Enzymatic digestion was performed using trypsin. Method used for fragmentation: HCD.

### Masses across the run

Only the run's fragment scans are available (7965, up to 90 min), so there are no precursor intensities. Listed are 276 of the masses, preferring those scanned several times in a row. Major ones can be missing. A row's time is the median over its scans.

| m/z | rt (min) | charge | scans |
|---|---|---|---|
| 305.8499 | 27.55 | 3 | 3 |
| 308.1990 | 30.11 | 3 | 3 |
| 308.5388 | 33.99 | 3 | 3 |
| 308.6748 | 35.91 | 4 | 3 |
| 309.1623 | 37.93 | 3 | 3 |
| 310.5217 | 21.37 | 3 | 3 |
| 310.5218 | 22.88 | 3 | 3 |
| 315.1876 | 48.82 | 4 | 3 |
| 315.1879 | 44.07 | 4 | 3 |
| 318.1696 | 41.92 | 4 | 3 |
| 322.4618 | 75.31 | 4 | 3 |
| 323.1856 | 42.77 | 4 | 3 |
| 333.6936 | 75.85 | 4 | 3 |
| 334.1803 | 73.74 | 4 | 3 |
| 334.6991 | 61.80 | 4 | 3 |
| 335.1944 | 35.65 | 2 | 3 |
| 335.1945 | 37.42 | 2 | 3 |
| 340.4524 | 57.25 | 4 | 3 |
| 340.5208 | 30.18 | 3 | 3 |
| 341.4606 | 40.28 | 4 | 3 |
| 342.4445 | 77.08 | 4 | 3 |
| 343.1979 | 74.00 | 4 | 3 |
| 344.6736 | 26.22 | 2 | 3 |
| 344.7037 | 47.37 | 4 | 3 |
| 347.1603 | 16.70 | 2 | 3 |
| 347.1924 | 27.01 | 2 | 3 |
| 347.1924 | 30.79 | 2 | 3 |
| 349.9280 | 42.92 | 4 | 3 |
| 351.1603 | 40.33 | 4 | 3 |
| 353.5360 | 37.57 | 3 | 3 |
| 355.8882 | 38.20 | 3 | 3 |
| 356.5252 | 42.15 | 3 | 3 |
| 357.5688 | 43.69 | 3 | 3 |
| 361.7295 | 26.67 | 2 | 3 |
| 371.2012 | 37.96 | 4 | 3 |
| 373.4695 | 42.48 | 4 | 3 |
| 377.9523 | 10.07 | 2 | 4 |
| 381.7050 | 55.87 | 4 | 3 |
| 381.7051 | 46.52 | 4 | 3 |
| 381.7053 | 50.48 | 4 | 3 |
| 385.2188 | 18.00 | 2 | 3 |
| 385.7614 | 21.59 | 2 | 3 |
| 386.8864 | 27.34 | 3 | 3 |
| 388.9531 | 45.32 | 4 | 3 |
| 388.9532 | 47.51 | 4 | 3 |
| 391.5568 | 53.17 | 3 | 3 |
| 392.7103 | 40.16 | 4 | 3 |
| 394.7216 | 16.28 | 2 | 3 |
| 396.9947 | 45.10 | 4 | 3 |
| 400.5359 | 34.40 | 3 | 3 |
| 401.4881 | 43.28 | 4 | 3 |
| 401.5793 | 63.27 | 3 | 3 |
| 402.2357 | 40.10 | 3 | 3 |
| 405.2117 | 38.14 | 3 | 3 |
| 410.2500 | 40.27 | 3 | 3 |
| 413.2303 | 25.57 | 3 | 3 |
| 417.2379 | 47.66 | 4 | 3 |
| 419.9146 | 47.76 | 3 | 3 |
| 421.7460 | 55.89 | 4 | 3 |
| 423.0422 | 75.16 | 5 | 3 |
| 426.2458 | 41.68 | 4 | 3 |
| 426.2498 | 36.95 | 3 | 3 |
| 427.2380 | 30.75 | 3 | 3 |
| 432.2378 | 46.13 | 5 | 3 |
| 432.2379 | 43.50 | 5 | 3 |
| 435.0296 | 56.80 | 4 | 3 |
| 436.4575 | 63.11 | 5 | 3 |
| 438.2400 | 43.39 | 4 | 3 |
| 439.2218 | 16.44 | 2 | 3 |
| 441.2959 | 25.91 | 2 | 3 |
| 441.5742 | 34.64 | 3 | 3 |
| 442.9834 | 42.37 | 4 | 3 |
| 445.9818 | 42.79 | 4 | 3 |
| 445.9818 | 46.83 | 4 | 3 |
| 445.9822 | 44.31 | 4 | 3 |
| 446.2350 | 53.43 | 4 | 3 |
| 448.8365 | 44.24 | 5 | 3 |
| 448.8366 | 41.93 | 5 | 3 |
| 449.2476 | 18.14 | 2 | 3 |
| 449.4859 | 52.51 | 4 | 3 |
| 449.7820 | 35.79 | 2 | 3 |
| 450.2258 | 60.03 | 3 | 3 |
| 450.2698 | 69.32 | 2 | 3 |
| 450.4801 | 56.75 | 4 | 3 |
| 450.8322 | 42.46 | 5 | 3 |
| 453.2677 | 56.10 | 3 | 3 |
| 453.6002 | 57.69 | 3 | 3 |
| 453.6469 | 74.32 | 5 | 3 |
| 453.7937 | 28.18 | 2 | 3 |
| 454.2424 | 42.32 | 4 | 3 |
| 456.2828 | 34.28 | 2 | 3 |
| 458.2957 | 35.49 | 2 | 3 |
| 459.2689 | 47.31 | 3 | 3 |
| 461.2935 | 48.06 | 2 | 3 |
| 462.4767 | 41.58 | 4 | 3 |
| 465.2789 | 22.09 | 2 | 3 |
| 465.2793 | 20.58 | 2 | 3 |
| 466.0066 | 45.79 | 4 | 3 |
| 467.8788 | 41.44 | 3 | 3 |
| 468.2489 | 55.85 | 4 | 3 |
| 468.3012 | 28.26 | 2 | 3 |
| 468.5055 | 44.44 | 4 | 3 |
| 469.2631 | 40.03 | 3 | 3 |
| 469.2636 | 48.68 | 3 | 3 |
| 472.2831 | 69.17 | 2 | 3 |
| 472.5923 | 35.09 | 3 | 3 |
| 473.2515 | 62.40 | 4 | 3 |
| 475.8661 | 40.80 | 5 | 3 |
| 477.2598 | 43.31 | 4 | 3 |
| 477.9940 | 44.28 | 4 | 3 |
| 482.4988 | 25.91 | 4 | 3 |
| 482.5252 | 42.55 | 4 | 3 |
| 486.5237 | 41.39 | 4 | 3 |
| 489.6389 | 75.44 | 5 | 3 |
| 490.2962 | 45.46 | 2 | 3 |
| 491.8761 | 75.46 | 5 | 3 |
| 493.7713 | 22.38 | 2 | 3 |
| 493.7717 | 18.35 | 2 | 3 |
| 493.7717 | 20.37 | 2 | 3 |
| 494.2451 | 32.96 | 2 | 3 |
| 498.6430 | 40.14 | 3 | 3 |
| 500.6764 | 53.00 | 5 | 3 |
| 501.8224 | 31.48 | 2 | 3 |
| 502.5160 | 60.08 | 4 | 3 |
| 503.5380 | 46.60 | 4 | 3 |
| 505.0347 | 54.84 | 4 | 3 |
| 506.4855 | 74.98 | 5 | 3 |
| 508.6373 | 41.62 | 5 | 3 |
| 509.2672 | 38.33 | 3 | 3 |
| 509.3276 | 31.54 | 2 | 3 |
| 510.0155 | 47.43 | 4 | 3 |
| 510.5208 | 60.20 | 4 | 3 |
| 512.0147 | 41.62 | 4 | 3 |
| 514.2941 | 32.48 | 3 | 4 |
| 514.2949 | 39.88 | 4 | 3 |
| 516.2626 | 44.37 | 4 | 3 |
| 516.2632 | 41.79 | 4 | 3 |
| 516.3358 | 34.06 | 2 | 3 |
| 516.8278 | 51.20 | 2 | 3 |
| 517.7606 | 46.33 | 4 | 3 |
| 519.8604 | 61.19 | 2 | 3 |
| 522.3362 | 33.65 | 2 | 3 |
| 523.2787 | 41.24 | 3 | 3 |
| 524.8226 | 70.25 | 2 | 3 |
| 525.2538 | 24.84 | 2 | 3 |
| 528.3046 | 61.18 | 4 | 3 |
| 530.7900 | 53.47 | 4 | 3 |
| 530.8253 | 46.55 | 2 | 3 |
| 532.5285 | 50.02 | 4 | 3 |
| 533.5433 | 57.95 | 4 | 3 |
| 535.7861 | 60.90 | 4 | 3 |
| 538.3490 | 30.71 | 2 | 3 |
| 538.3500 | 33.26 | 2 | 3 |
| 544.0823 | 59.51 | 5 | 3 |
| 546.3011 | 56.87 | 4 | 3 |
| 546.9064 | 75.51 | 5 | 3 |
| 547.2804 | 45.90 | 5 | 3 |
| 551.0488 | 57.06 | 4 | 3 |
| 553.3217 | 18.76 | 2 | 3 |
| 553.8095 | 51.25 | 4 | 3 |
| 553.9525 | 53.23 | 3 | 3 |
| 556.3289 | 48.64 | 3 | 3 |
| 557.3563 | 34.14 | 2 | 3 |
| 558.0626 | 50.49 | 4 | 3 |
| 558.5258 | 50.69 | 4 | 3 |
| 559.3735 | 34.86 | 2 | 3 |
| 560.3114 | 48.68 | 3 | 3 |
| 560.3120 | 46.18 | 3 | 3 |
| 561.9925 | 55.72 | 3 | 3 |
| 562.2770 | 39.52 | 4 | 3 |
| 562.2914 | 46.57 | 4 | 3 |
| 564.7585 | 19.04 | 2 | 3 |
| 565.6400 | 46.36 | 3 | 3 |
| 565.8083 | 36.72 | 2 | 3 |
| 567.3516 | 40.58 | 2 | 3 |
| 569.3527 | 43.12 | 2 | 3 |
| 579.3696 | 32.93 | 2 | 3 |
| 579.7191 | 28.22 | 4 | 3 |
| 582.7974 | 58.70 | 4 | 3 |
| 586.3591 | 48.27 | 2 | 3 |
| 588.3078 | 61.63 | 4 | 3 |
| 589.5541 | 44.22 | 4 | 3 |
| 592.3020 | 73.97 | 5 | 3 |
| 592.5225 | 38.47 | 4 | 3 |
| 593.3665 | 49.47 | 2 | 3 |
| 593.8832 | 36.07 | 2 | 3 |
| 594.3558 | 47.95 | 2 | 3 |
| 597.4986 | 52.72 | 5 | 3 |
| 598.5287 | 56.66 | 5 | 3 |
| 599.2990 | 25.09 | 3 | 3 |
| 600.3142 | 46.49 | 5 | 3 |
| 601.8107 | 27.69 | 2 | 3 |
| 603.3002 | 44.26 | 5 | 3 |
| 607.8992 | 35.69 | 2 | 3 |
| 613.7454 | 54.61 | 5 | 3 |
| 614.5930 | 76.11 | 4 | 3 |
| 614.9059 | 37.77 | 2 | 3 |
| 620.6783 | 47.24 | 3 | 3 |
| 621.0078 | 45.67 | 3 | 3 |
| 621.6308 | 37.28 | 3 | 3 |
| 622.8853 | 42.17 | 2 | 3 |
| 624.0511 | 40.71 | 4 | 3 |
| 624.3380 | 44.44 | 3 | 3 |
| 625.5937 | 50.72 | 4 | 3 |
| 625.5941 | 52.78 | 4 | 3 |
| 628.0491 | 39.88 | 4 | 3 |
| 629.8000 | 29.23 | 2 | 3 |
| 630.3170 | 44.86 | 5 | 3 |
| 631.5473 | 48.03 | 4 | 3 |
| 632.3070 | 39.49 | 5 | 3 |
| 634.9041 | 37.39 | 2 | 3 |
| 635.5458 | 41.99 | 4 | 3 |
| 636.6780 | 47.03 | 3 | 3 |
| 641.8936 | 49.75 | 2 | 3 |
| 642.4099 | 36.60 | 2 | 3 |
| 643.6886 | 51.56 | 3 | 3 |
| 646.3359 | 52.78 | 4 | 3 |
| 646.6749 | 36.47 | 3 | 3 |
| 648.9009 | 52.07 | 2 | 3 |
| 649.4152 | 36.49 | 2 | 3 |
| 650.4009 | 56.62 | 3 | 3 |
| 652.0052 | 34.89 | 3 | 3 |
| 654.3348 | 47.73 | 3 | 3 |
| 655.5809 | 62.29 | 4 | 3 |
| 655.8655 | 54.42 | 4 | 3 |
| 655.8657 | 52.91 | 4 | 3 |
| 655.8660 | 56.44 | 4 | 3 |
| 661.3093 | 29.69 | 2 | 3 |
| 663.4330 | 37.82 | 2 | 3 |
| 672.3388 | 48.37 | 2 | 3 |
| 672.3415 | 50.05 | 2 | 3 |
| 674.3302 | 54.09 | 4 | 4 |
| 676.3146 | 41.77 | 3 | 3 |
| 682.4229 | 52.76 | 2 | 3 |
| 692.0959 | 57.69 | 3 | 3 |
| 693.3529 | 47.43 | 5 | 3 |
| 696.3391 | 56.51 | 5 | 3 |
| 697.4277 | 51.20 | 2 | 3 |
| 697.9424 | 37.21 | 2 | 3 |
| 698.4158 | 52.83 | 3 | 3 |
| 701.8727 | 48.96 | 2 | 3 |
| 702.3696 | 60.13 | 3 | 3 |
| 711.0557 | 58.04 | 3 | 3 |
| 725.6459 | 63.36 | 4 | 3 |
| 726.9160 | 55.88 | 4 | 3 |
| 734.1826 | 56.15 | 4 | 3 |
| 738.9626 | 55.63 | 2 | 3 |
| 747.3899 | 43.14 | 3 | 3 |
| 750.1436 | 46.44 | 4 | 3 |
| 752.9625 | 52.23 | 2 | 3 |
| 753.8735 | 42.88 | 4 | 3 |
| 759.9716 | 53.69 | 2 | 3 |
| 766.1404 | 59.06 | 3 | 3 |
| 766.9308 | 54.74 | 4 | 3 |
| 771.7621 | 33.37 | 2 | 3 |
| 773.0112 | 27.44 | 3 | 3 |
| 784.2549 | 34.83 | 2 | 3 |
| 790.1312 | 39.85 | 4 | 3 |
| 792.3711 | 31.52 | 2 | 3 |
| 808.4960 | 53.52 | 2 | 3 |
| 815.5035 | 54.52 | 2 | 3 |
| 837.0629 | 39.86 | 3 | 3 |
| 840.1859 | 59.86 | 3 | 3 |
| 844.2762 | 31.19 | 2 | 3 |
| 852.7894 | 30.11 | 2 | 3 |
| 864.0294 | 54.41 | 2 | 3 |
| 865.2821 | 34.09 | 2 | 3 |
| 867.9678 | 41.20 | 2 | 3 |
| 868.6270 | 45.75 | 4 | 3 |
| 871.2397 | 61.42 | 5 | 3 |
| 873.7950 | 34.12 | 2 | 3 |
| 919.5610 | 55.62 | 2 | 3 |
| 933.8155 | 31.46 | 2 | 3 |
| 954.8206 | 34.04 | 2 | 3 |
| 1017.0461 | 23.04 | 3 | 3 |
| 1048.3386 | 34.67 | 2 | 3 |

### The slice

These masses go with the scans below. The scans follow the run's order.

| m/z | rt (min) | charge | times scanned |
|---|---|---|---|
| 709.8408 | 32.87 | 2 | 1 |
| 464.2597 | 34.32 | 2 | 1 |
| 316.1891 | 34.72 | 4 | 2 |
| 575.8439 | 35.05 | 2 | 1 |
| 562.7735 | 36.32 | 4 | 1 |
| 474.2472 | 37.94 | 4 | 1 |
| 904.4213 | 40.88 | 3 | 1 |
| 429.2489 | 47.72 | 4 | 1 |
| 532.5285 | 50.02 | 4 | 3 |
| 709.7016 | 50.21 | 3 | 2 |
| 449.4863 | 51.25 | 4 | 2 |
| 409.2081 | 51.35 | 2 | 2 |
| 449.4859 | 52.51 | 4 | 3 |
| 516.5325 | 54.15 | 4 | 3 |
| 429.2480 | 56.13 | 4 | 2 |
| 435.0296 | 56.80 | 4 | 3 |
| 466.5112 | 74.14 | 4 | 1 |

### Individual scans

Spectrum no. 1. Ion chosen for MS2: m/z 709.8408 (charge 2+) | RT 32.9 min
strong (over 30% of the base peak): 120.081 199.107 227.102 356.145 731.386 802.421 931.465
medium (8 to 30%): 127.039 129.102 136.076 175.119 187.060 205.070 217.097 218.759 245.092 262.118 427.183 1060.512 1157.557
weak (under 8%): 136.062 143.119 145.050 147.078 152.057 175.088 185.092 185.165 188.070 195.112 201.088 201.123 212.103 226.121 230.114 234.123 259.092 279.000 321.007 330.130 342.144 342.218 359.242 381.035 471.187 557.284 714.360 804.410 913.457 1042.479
Peak identities: y7 (731.386); int PE (227.102); immonium F (120.081); int PE-CO (199.107); y8 (802.421); int PEE (356.145); y9 (931.465); y1 (175.119); y11 (1157.557); b2 (262.118); int PEEA (427.183); b2-NH3 (245.092); y10 (1060.512); b4-NH3 (471.187); y9-H2O (913.457); b3-NH3 (342.144); int EA (201.088); int EEA (330.130); int NP (212.103); int EE (259.092); a2 (234.123); y7-NH3 (714.360); y3-NH3 (342.218); int PS (185.092); y3 (359.242)
Interpretation: FNPEEAPSGMLAR
Confidence: secure
Alternative assignments: none

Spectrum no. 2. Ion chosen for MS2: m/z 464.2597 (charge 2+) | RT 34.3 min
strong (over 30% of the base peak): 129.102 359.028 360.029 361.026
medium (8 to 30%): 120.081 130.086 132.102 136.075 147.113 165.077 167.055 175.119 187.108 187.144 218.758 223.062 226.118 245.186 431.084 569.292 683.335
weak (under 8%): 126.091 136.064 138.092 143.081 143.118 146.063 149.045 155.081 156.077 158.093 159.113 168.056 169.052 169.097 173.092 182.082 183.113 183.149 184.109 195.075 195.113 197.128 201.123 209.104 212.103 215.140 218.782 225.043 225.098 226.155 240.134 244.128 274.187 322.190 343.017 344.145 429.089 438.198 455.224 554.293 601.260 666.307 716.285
Peak identities: no assignments
Interpretation: no reliable match

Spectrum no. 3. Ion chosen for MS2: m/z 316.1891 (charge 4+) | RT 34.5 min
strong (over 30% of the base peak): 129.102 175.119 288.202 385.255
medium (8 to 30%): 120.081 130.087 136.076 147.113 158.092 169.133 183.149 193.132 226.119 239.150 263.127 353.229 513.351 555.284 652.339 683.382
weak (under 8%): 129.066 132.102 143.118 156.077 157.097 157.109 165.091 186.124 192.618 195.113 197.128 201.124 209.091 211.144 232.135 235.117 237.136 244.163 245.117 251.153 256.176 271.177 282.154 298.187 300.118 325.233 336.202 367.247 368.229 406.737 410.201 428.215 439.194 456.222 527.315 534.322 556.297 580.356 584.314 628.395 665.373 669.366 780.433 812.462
Peak identities: y1 (175.119); y3 (385.255); y2 (288.202); int PVRPSD (652.339); y4 (513.351); int PVR (353.229); y1-NH3 (158.092); y3++ (193.132); y2-NH3 (271.177); y9++ (534.322); y7 (812.462); y3-NH3 (368.229); int PSD (300.118); int RPSD (456.222); y1-H2O (157.109); int PSDK (428.215); b2 (195.113); y7++ (406.737); y3-H2O (367.247)
Interpretation: PPVRPSDKPLR
Confidence: secure
Alternative assignments: none

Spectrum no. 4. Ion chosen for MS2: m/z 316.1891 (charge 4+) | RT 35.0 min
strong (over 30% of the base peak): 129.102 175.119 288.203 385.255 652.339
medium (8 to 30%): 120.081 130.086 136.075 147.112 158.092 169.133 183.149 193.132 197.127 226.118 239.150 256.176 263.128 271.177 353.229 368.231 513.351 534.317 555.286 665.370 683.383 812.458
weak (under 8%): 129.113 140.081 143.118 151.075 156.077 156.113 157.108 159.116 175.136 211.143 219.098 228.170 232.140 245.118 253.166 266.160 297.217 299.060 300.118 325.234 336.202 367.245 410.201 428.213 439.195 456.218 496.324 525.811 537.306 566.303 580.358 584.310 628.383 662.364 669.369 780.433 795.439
The same precursor as scan 3. The peaks in common include scan 3's y1, y2, y3, y3++, y4, y7 and y9++.
Peak identities: y3 (385.255); y1 (175.119); y2 (288.203); int PVRPSD (652.339); y4 (513.351); int PVR (353.229); y3++ (193.132); y1-NH3 (158.092); y9++ (534.317); y3-NH3 (368.231); y2-NH3 (271.177); y7 (812.458); int RPSD (456.218); int PSD (300.118); y1-H2O (157.108); y3-H2O (367.245); immonium R (129.113); int PSDK (428.213); y4-NH3 (496.324); y5 (628.383); y9-NH3++ (525.811); y7-NH3 (795.439)
Interpretation: PPVRPSDKPLR
Confidence: secure
Alternative assignments: none

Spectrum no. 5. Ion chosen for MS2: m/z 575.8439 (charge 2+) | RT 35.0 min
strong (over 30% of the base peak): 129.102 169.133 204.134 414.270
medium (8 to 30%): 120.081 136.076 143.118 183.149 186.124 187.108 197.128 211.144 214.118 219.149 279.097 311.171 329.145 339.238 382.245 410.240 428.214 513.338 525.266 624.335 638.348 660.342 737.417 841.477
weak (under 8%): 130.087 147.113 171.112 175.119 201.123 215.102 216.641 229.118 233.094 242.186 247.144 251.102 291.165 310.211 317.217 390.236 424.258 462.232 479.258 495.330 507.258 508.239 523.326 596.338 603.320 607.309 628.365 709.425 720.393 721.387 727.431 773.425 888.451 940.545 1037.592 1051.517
Peak identities: y2 (204.134); y4 (414.270); int PVNVD (525.266); int PVN (311.171); b2 (211.144); a2 (183.149); y2-NH3 (187.108); int PVNVDV (624.335); int PIK (339.238); y8 (841.477); int PVNV (410.240); b6 (638.348); int NVD (329.145); y5 (513.338); int VNVD (428.214); y2-H2O (186.124); b7 (737.417); y9 (940.545); y6 (628.365); b3 (310.211); b4 (424.258); a5 (495.330); b5 (523.326); y7-H2O (709.425); y3 (317.217); y7 (727.431); b7-NH3 (720.393); y10 (1037.592)
Interpretation: IPVNVDVPIKG
Confidence: secure
Alternative assignments: none

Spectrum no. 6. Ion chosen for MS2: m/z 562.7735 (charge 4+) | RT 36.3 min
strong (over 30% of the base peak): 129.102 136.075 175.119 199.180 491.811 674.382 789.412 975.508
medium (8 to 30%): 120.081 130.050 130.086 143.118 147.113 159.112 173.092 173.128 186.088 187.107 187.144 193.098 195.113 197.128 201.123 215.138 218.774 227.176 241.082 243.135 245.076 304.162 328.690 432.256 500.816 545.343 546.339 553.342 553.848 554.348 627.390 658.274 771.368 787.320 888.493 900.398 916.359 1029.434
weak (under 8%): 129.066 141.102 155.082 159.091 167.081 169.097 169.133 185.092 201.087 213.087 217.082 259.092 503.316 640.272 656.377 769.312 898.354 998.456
Peak identities: a2 (199.180); y6 (789.412); y1 (175.119); y5 (674.382); y8 (975.508); y4 (545.343); y3 (432.256); b2 (227.176); y2 (304.162); b15-NH3++ (900.398); y5-H2O++ (328.690); y5-H2O (656.377)
Interpretation: LLEERNEEEMSVDELKER
Confidence: secure
Alternative assignments: none

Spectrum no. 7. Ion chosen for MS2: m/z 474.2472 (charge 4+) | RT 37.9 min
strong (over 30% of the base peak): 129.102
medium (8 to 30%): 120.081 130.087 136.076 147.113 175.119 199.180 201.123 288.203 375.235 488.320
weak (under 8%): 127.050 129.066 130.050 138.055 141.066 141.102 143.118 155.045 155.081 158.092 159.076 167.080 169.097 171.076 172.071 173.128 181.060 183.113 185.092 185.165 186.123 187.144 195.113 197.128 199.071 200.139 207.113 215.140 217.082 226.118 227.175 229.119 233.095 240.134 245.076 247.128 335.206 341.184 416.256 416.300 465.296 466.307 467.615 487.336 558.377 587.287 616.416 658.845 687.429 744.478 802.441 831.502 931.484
Peak identities: y1 (175.119); y4 (488.320); y3 (375.235); y2 (288.203); y8 (831.502); b2-NH3 (155.045); y5 (616.416); b2 (172.071); y8++ (416.256); y7 (744.478); y1-NH3 (158.092)
Interpretation: GNTLKGM(ox)ESESGAKISIR
Confidence: probable
Alternative assignments: none
Probable second peptide in the scan: VKEMEDEAAKLR [z=3] - y3 (416.300); y4 (487.336); y5 (558.377); y7 (802.441); y8 (931.484)

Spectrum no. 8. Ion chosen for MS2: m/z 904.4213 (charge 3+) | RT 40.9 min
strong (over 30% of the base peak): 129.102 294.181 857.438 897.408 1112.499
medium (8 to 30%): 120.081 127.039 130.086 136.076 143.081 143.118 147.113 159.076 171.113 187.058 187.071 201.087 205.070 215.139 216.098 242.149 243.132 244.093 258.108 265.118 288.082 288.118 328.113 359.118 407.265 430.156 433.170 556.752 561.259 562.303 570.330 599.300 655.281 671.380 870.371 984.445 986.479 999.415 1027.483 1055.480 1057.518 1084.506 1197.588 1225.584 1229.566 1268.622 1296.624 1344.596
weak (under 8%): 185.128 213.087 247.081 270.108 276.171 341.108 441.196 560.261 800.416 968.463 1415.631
Peak identities: b10 (1112.499); y2 (294.181); y7 (857.438); y1-H2O (129.102); b7 (897.408); y1 (147.113); y3 (407.265); immonium Y (136.076); y5 (671.380); b11 (1225.584); y9 (1057.518); a11 (1197.588); y8 (986.479); y4 (570.330); int DGD (288.082); int AAD (258.108); b9 (1055.480); y1-NH3 (130.086); int ADGD (359.118); y11 (1229.566); b8 (984.445); int AGL (242.149); int GL (171.113); y12 (1344.596); int GL-CO (143.118); int AA (143.081); int AD (187.071); a2 (215.139); b2 (243.132); int ADG (244.093); int SA (159.076); b10++ (556.752); int TY (265.118); b12 (1296.624); a12 (1268.622); a10 (1084.506); immonium F (120.081); int AE (201.087); a9 (1027.483); int GET (288.118); int SAG (216.098); b4 (562.303); int GET-H2O (270.108); int LA (185.128); y6 (800.416); y2-H2O (276.171); y13 (1415.631); y8-H2O (968.463)
Interpretation: LEYRGYDSAGLAADGDAEGETYIFK
Confidence: secure
Alternative assignments: none

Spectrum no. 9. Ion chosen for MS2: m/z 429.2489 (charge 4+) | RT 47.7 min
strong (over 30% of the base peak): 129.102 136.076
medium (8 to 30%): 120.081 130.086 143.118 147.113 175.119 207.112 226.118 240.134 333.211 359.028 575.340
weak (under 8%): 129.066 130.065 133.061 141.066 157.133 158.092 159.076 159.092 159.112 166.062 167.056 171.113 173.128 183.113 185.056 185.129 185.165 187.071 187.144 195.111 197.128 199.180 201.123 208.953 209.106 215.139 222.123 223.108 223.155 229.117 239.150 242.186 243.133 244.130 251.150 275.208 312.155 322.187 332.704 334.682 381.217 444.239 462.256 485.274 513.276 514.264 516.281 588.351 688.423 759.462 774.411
Peak identities: y1-H2O (129.102); y1 (147.113); y1-NH3 (130.086); a2 (143.118); y5 (575.340); y3 (333.211); y6 (688.423); b2 (171.113); y7 (759.462); y4 (462.256)
Interpretation: VADQKAVDKAILESVK
Confidence: probable
Alternative assignments: none

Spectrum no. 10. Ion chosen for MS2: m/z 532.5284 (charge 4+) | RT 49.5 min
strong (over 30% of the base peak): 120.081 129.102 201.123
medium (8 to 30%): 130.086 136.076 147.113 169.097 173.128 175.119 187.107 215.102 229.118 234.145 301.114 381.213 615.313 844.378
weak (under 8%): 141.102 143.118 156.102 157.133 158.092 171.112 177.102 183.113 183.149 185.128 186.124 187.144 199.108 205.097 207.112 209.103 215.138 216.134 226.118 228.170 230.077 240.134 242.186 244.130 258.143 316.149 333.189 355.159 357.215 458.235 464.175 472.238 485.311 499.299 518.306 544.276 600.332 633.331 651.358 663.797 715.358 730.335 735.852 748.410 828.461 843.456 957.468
Peak identities: y1-H2O (129.102); immonium F (120.081); immonium Y (136.076); a2 (187.107); y2 (234.145); y1 (147.113); y3 (381.213); b2 (215.102); y7 (844.378); y1-NH3 (130.086); int NDA (301.114); y5 (615.313); int ISG-H2O (240.134); int SGV-H2O (226.118); y2-H2O (216.134); y4 (544.276); int SGV (244.130); b5 (472.238); y8 (957.468); y6 (730.335); int KID (357.215); int ISG (258.143); int DIS (316.149); int NDAY (464.175)
Interpretation: VDISGVKIDDKINDAYFSK
Confidence: secure
Alternative assignments: none

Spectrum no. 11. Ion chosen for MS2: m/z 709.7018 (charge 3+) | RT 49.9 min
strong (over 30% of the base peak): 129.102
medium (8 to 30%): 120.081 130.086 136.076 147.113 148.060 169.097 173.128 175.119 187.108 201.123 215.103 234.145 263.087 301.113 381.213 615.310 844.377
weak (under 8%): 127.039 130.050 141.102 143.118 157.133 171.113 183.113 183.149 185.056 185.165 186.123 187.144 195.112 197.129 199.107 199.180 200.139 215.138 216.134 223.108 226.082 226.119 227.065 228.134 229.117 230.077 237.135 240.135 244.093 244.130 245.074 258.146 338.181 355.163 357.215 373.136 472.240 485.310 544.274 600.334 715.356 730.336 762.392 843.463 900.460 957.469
The same neutral mass as scan 10, in a different charge state and at about the same time. Shared peaks include that scan's y1, y2, y3, y4, y5, y6, y7 and y8.
Peak identities: y1-H2O (129.102); immonium Y (136.076); immonium F (120.081); y2 (234.145); y1 (147.113); b2 (215.103); y3 (381.213); a2 (187.108); y1-NH3 (130.086); y7 (844.377); y5 (615.310); int NDA (301.113); b5 (472.240); int SGV-H2O (226.119); y2-H2O (216.134); y4 (544.274); y8 (957.469); int ISG-H2O (240.135); int SGV (244.130); int KID (357.215); y6 (730.336); y16++ (900.460); int ISG (258.146)
Interpretation: VDISGVKIDDKINDAYFSK
Confidence: secure
Alternative assignments: none

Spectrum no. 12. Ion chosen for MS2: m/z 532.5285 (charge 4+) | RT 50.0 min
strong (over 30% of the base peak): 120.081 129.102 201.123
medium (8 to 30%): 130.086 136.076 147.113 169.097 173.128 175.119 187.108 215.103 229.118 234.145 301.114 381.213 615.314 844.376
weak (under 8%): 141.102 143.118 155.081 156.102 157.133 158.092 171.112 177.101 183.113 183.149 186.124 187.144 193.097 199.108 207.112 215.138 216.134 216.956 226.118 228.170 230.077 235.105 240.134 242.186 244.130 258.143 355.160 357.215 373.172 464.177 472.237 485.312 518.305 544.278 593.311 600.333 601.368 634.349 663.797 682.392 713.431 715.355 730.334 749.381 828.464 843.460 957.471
The same precursor as scan 10 and at about the same time. Recurring here: scan 10's y1, y2, y3, y4, y5, y6, y7 and y8.
Peak identities: y1-H2O (129.102); immonium F (120.081); immonium Y (136.076); y2 (234.145); a2 (187.108); y1 (147.113); y3 (381.213); y7 (844.376); b2 (215.103); y1-NH3 (130.086); int NDA (301.114); y5 (615.314); y2-H2O (216.134); int ISG-H2O (240.134); b5 (472.237); int SGV (244.130); int SGV-H2O (226.118); y4 (544.278); y6 (730.334); y8 (957.471); int KID (357.215); int NDAY (464.177); int ISG (258.143); int DISG (373.172)
Interpretation: VDISGVKIDDKINDAYFSK
Confidence: secure
Alternative assignments: none

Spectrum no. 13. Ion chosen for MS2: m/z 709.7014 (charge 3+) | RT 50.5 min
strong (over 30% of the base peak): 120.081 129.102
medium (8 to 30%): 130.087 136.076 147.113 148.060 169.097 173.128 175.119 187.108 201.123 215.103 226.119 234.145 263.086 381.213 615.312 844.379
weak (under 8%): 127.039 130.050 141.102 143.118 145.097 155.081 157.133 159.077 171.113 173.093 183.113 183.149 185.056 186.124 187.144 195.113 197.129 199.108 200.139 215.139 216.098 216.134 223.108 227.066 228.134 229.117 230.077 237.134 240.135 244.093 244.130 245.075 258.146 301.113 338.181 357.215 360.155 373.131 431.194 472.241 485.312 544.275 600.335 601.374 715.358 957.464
Same precursor as scan 11. Recurring here: scan 11's b5, y1, y2, y3, y4, y5, y7 and y8.
Peak identities: y1-H2O (129.102); immonium F (120.081); immonium Y (136.076); y1 (147.113); y2 (234.145); b2 (215.103); y1-NH3 (130.087); y3 (381.213); a2 (187.108); y7 (844.379); int SGV-H2O (226.119); y5 (615.312); y4 (544.275); int NDA (301.113); y2-H2O (216.134); b5 (472.241); int ISG-H2O (240.135); int SGV (244.130); y8 (957.464); int KID (357.215); int ISG (258.146)
Interpretation: VDISGVKIDDKINDAYFSK
Confidence: secure
Alternative assignments: none

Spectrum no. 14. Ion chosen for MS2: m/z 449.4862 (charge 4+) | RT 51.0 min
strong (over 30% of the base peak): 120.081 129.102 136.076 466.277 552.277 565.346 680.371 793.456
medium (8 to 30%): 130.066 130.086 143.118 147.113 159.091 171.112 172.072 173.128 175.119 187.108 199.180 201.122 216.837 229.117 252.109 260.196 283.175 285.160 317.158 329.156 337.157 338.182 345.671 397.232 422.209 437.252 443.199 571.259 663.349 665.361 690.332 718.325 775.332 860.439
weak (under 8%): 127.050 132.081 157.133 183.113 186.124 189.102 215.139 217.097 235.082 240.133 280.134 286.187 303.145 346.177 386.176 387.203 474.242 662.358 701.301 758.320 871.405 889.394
Peak identities: y5 (680.371); y1-H2O (129.102); immonium F (120.081); immonium Y (136.076); y4 (565.346); y6 (793.456); y3 (466.277); int GL-CO (143.118); y1 (147.113); y1-NH3 (130.086); int ID-CO (201.122); b3 (172.072); int ID (229.117); y6++ (397.232); b7 (718.325); int GL (171.112); b6 (571.259); b5 (443.199); y4++ (283.175); int GDR (329.156); a7 (690.332); y5-NH3 (663.349); int GGDR (386.176); b9 (889.394); y5-H2O (662.358); b7-NH3 (701.301); y2-NH3 (286.187)
Interpretation: GGGDRQFNGLIDVYRK
Confidence: secure
Alternative assignments: none

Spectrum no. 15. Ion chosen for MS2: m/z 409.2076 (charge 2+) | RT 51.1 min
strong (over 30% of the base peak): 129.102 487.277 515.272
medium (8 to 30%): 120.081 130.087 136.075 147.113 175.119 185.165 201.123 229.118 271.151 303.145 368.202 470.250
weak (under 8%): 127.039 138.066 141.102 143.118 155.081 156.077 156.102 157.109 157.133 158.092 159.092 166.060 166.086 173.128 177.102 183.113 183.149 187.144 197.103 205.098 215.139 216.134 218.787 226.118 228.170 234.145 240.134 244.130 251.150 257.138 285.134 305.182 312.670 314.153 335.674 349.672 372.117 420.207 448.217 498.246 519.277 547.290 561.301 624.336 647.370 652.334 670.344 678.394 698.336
Peak identities: a5 (487.277); b5 (515.272); immonium F (120.081); b3 (271.151); y2 (303.145); b4 (368.202); y2-H2O (285.134); b5-NH3 (498.246); a6 (624.336); b2-NH3 (197.103); y1 (166.086); b6 (652.334)
Interpretation: RGGPFHF
Confidence: probable
Alternative assignments: none

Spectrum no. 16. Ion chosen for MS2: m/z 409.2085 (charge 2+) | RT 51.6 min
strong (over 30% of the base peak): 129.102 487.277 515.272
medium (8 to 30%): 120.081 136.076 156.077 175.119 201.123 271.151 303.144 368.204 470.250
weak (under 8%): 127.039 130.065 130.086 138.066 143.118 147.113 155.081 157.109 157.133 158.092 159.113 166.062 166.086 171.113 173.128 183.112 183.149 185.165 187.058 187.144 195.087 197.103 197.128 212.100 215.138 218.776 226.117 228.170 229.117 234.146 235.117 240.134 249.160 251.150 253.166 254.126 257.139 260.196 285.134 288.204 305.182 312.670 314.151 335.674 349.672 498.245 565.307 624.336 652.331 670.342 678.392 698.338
The same precursor as scan 15. Shared peaks include scan 15's b3, b4, b5, b6, y1 and y2.
Peak identities: a5 (487.277); b5 (515.272); immonium F (120.081); b3 (271.151); y2 (303.144); b4 (368.204); y2-H2O (285.134); b5-NH3 (498.245); b2-NH3 (197.103); a6 (624.336); y1 (166.086); b6 (652.331); b3-NH3 (254.126)
Interpretation: RGGPFHF
Confidence: probable
Alternative assignments: none

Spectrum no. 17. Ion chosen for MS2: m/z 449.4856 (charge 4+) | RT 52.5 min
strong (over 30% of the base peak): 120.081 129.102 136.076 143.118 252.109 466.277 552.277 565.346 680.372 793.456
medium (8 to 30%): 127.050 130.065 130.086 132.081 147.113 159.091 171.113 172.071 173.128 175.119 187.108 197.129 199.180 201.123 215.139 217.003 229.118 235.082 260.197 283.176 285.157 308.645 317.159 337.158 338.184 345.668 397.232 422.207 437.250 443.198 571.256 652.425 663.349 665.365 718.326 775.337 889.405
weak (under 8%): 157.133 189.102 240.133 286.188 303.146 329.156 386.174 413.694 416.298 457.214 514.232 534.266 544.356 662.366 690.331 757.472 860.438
The same precursor as scan 14, but 2 min later. The peaks in common include scan 14's b7, y1, y3, y4, y4++, y5, y6 and y6++.
Peak identities: y5 (680.372); immonium F (120.081); y1-H2O (129.102); immonium Y (136.076); y4 (565.346); y6 (793.456); int GL-CO (143.118); y3 (466.277); y1 (147.113); b3 (172.071); y1-NH3 (130.086); int GL (171.113); int NGL (285.157); b6 (571.256); int ID-CO (201.123); y6++ (397.232); b5 (443.198); b7 (718.326); y5-NH3 (663.349); int ID (229.118); y4++ (283.176); int GDR (329.156); y5-H2O (662.366); a7 (690.331); y2-NH3 (286.188); int GDRQ (457.214); int DVYR (534.266)
Interpretation: GGGDRQFNGLIDVYRK
Confidence: secure
Alternative assignments: none

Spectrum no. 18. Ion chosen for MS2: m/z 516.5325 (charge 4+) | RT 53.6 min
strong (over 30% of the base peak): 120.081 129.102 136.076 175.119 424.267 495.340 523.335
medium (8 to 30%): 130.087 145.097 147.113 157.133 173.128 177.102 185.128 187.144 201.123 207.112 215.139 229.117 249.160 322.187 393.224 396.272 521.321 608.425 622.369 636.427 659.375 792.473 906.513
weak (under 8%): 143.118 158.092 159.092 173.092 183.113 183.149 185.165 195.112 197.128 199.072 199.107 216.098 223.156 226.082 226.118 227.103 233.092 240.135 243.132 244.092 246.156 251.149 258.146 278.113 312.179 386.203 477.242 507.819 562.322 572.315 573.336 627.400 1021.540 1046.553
Peak identities: immonium Y (136.076); immonium F (120.081); b5 (523.335); y1 (175.119); a5 (495.340); b4 (424.267); a6 (608.425); b6 (636.427); y5 (622.369); y3 (393.224); int LT-CO (187.144); int LT (215.139); a4 (396.272); y2 (322.187); y7 (792.473); y8 (906.513); y4 (521.321); y9 (1021.540); int YN (278.113); int NE (244.092); int NE-H2O (226.082); int LT-H2O (197.128); int NE-CO (216.098); int NGLT (386.203); y1-NH3 (158.092)
Interpretation: RGPLVIYNEDNGLTKAFR
Confidence: secure
Alternative assignments: none

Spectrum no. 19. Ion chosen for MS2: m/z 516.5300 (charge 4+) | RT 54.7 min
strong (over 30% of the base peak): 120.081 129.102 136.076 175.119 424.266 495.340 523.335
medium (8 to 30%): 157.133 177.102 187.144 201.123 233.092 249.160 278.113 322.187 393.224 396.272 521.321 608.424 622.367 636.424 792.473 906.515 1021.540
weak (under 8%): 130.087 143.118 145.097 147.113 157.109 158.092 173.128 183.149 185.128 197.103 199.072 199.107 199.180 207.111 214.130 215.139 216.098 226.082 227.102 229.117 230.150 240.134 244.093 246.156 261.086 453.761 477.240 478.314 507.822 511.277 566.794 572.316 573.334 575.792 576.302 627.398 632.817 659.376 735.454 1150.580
The same precursor as scan 18. Recurring here: that scan's y1, y2, y3, y4, y5, y7, y8 and y9.
Peak identities: immonium Y (136.076); b5 (523.335); a5 (495.340); b4 (424.266); immonium F (120.081); y1 (175.119); a6 (608.424); b6 (636.424); y5 (622.367); y3 (393.224); a4 (396.272); y7 (792.473); y8 (906.515); y2 (322.187); y4 (521.321); y9 (1021.540); int LT-CO (187.144); int YN (278.113); y11++ (632.817); int NE (244.093); int LT (215.139); int NE-CO (216.098); int NE-H2O (226.082); y8++ (453.761); y10-H2O++ (566.794); y6 (735.454); b2-NH3 (197.103); y1-NH3 (158.092); y10 (1150.580); y1-H2O (157.109); b2 (214.130); y9++ (511.277); int TK (230.150); y10++ (575.792)
Interpretation: RGPLVIYNEDNGLTKAFR
Confidence: secure
Alternative assignments: none

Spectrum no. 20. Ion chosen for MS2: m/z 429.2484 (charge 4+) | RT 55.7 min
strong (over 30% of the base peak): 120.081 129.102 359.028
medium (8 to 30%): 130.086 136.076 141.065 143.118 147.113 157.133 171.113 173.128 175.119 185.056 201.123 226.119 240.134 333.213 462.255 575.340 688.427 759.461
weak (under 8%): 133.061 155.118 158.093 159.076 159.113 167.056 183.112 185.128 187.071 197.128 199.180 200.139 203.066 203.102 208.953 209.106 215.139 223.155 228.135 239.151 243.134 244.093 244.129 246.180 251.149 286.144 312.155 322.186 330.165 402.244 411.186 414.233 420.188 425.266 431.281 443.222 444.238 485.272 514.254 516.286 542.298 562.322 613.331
Same precursor as scan 9, but 8 min later. Recurring here: that scan's b2, y1, y3, y4, y5, y6 and y7.
Peak identities: y1-H2O (129.102); y1 (147.113); y5 (575.340); y1-NH3 (130.086); a2 (143.118); y7 (759.461); y3 (333.213); y6 (688.427); b2 (171.113); y4 (462.255); y2 (246.180); int LES-H2O (312.155); b5 (542.298); int LES (330.165); b6 (613.331); int ADQK (443.222); int KAVD (414.233)
Interpretation: VADQKAVDKAILESVK
Confidence: secure
Alternative assignments: none

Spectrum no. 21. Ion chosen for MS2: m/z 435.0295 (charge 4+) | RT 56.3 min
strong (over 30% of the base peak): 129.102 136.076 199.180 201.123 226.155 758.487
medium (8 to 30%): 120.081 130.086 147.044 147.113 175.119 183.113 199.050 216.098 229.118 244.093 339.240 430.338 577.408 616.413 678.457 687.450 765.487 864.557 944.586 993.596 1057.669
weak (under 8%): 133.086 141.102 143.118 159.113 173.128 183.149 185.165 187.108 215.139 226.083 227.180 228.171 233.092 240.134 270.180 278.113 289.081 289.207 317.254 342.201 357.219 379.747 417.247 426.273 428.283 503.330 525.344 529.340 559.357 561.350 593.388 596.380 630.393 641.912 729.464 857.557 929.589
Peak identities: y1-H2O (129.102); a2 (199.180); y7 (758.487); y9 (944.586); y6 (687.450); y10 (1057.669); y1-NH3 (130.086); int LPK (339.240); y5 (616.413); y1 (147.113); y8 (857.557); y12++ (641.912); b11++ (561.350); y12+++ (428.283); int PKLS (426.273); y11++ (593.388); b3 (342.201); y10++ (529.340); y4 (503.330); y7++ (379.747); int PKLSVA (596.380)
Interpretation: LLDLPKLSVAALRVTK
Confidence: secure
Alternative assignments: none

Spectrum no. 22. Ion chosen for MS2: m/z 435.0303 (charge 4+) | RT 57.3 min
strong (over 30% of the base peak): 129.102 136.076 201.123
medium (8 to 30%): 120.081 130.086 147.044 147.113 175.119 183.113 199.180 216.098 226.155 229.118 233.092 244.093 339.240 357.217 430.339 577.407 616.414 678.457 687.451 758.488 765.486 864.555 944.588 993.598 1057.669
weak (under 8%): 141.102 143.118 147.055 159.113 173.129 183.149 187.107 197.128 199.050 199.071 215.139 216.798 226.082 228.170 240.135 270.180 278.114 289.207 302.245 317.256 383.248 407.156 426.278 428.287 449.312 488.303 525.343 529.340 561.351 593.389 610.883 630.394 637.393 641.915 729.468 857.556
Same precursor as scan 21. The peaks in common include that scan's y6, y7, y8, y9, y10, y10++, y11++ and y12++.
Peak identities: y1-H2O (129.102); a2 (199.180); y7 (758.488); y6 (687.451); y9 (944.588); y10 (1057.669); y1 (147.113); y1-NH3 (130.086); y5 (616.414); int LPK (339.240); b11++ (561.351); y8 (857.556); y10++ (529.340); y12++ (641.915); int PKLSV (525.343); int KLSV (428.287); y11++ (593.389)
Interpretation: LLDLPKLSVAALRVTK
Confidence: secure
Alternative assignments: none

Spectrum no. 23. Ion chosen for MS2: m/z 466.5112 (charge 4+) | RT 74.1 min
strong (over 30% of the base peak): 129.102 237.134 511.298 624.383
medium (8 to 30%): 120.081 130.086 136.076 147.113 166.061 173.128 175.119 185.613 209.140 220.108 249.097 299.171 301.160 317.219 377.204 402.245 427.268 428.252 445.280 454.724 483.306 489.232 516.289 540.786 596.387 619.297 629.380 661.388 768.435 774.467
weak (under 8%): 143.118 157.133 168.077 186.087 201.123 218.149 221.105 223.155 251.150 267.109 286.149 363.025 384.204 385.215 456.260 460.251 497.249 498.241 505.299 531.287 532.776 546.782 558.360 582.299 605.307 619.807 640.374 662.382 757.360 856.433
Peak identities: y1-H2O (129.102); b2 (237.134); y1 (147.113); y1-NH3 (130.086); immonium F (120.081); y4-NH3 (428.252); y3 (317.219); a2 (209.140); y4 (445.280); y4-H2O (427.268); int IQG (299.171); b10++ (582.299); b8++ (497.249); b3 (384.204); y5 (558.360); b9++ (546.782)
Interpretation: VHFKNTHEVAAAIQGLK
Confidence: secure
Alternative assignments: none
Probable second peptide in the scan: RGSPLLIGVKTEK [z=3] - b3 (301.160); y3 (377.204); y4 (505.299); b5 (511.298); b6 (624.383); y6 (661.388); y7 (774.467)

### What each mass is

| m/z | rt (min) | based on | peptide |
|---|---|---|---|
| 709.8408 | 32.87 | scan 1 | FNPEEAPSGMLAR |
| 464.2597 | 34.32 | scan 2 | no label |
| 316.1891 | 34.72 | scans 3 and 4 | PPVRPSDKPLR |
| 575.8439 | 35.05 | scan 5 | IPVNVDVPIKG |
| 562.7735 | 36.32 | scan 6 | LLEERNEEEMSVDELKER |
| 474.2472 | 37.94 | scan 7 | GNTLKGM(ox)ESESGAKISIR |
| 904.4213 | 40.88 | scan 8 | LEYRGYDSAGLAADGDAEGETYIFK |
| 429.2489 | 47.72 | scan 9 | VADQKAVDKAILESVK |
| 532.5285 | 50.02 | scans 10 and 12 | VDISGVKIDDKINDAYFSK |
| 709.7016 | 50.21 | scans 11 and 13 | VDISGVKIDDKINDAYFSK |
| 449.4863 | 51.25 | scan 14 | GGGDRQFNGLIDVYRK |
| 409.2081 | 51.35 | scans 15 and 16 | RGGPFHF |
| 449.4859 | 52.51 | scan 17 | GGGDRQFNGLIDVYRK |
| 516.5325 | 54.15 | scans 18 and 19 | RGPLVIYNEDNGLTKAFR |
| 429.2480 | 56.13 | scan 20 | VADQKAVDKAILESVK |
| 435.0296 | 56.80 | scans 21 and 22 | LLDLPKLSVAALRVTK |
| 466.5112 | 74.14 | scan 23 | VHFKNTHEVAAAIQGLK |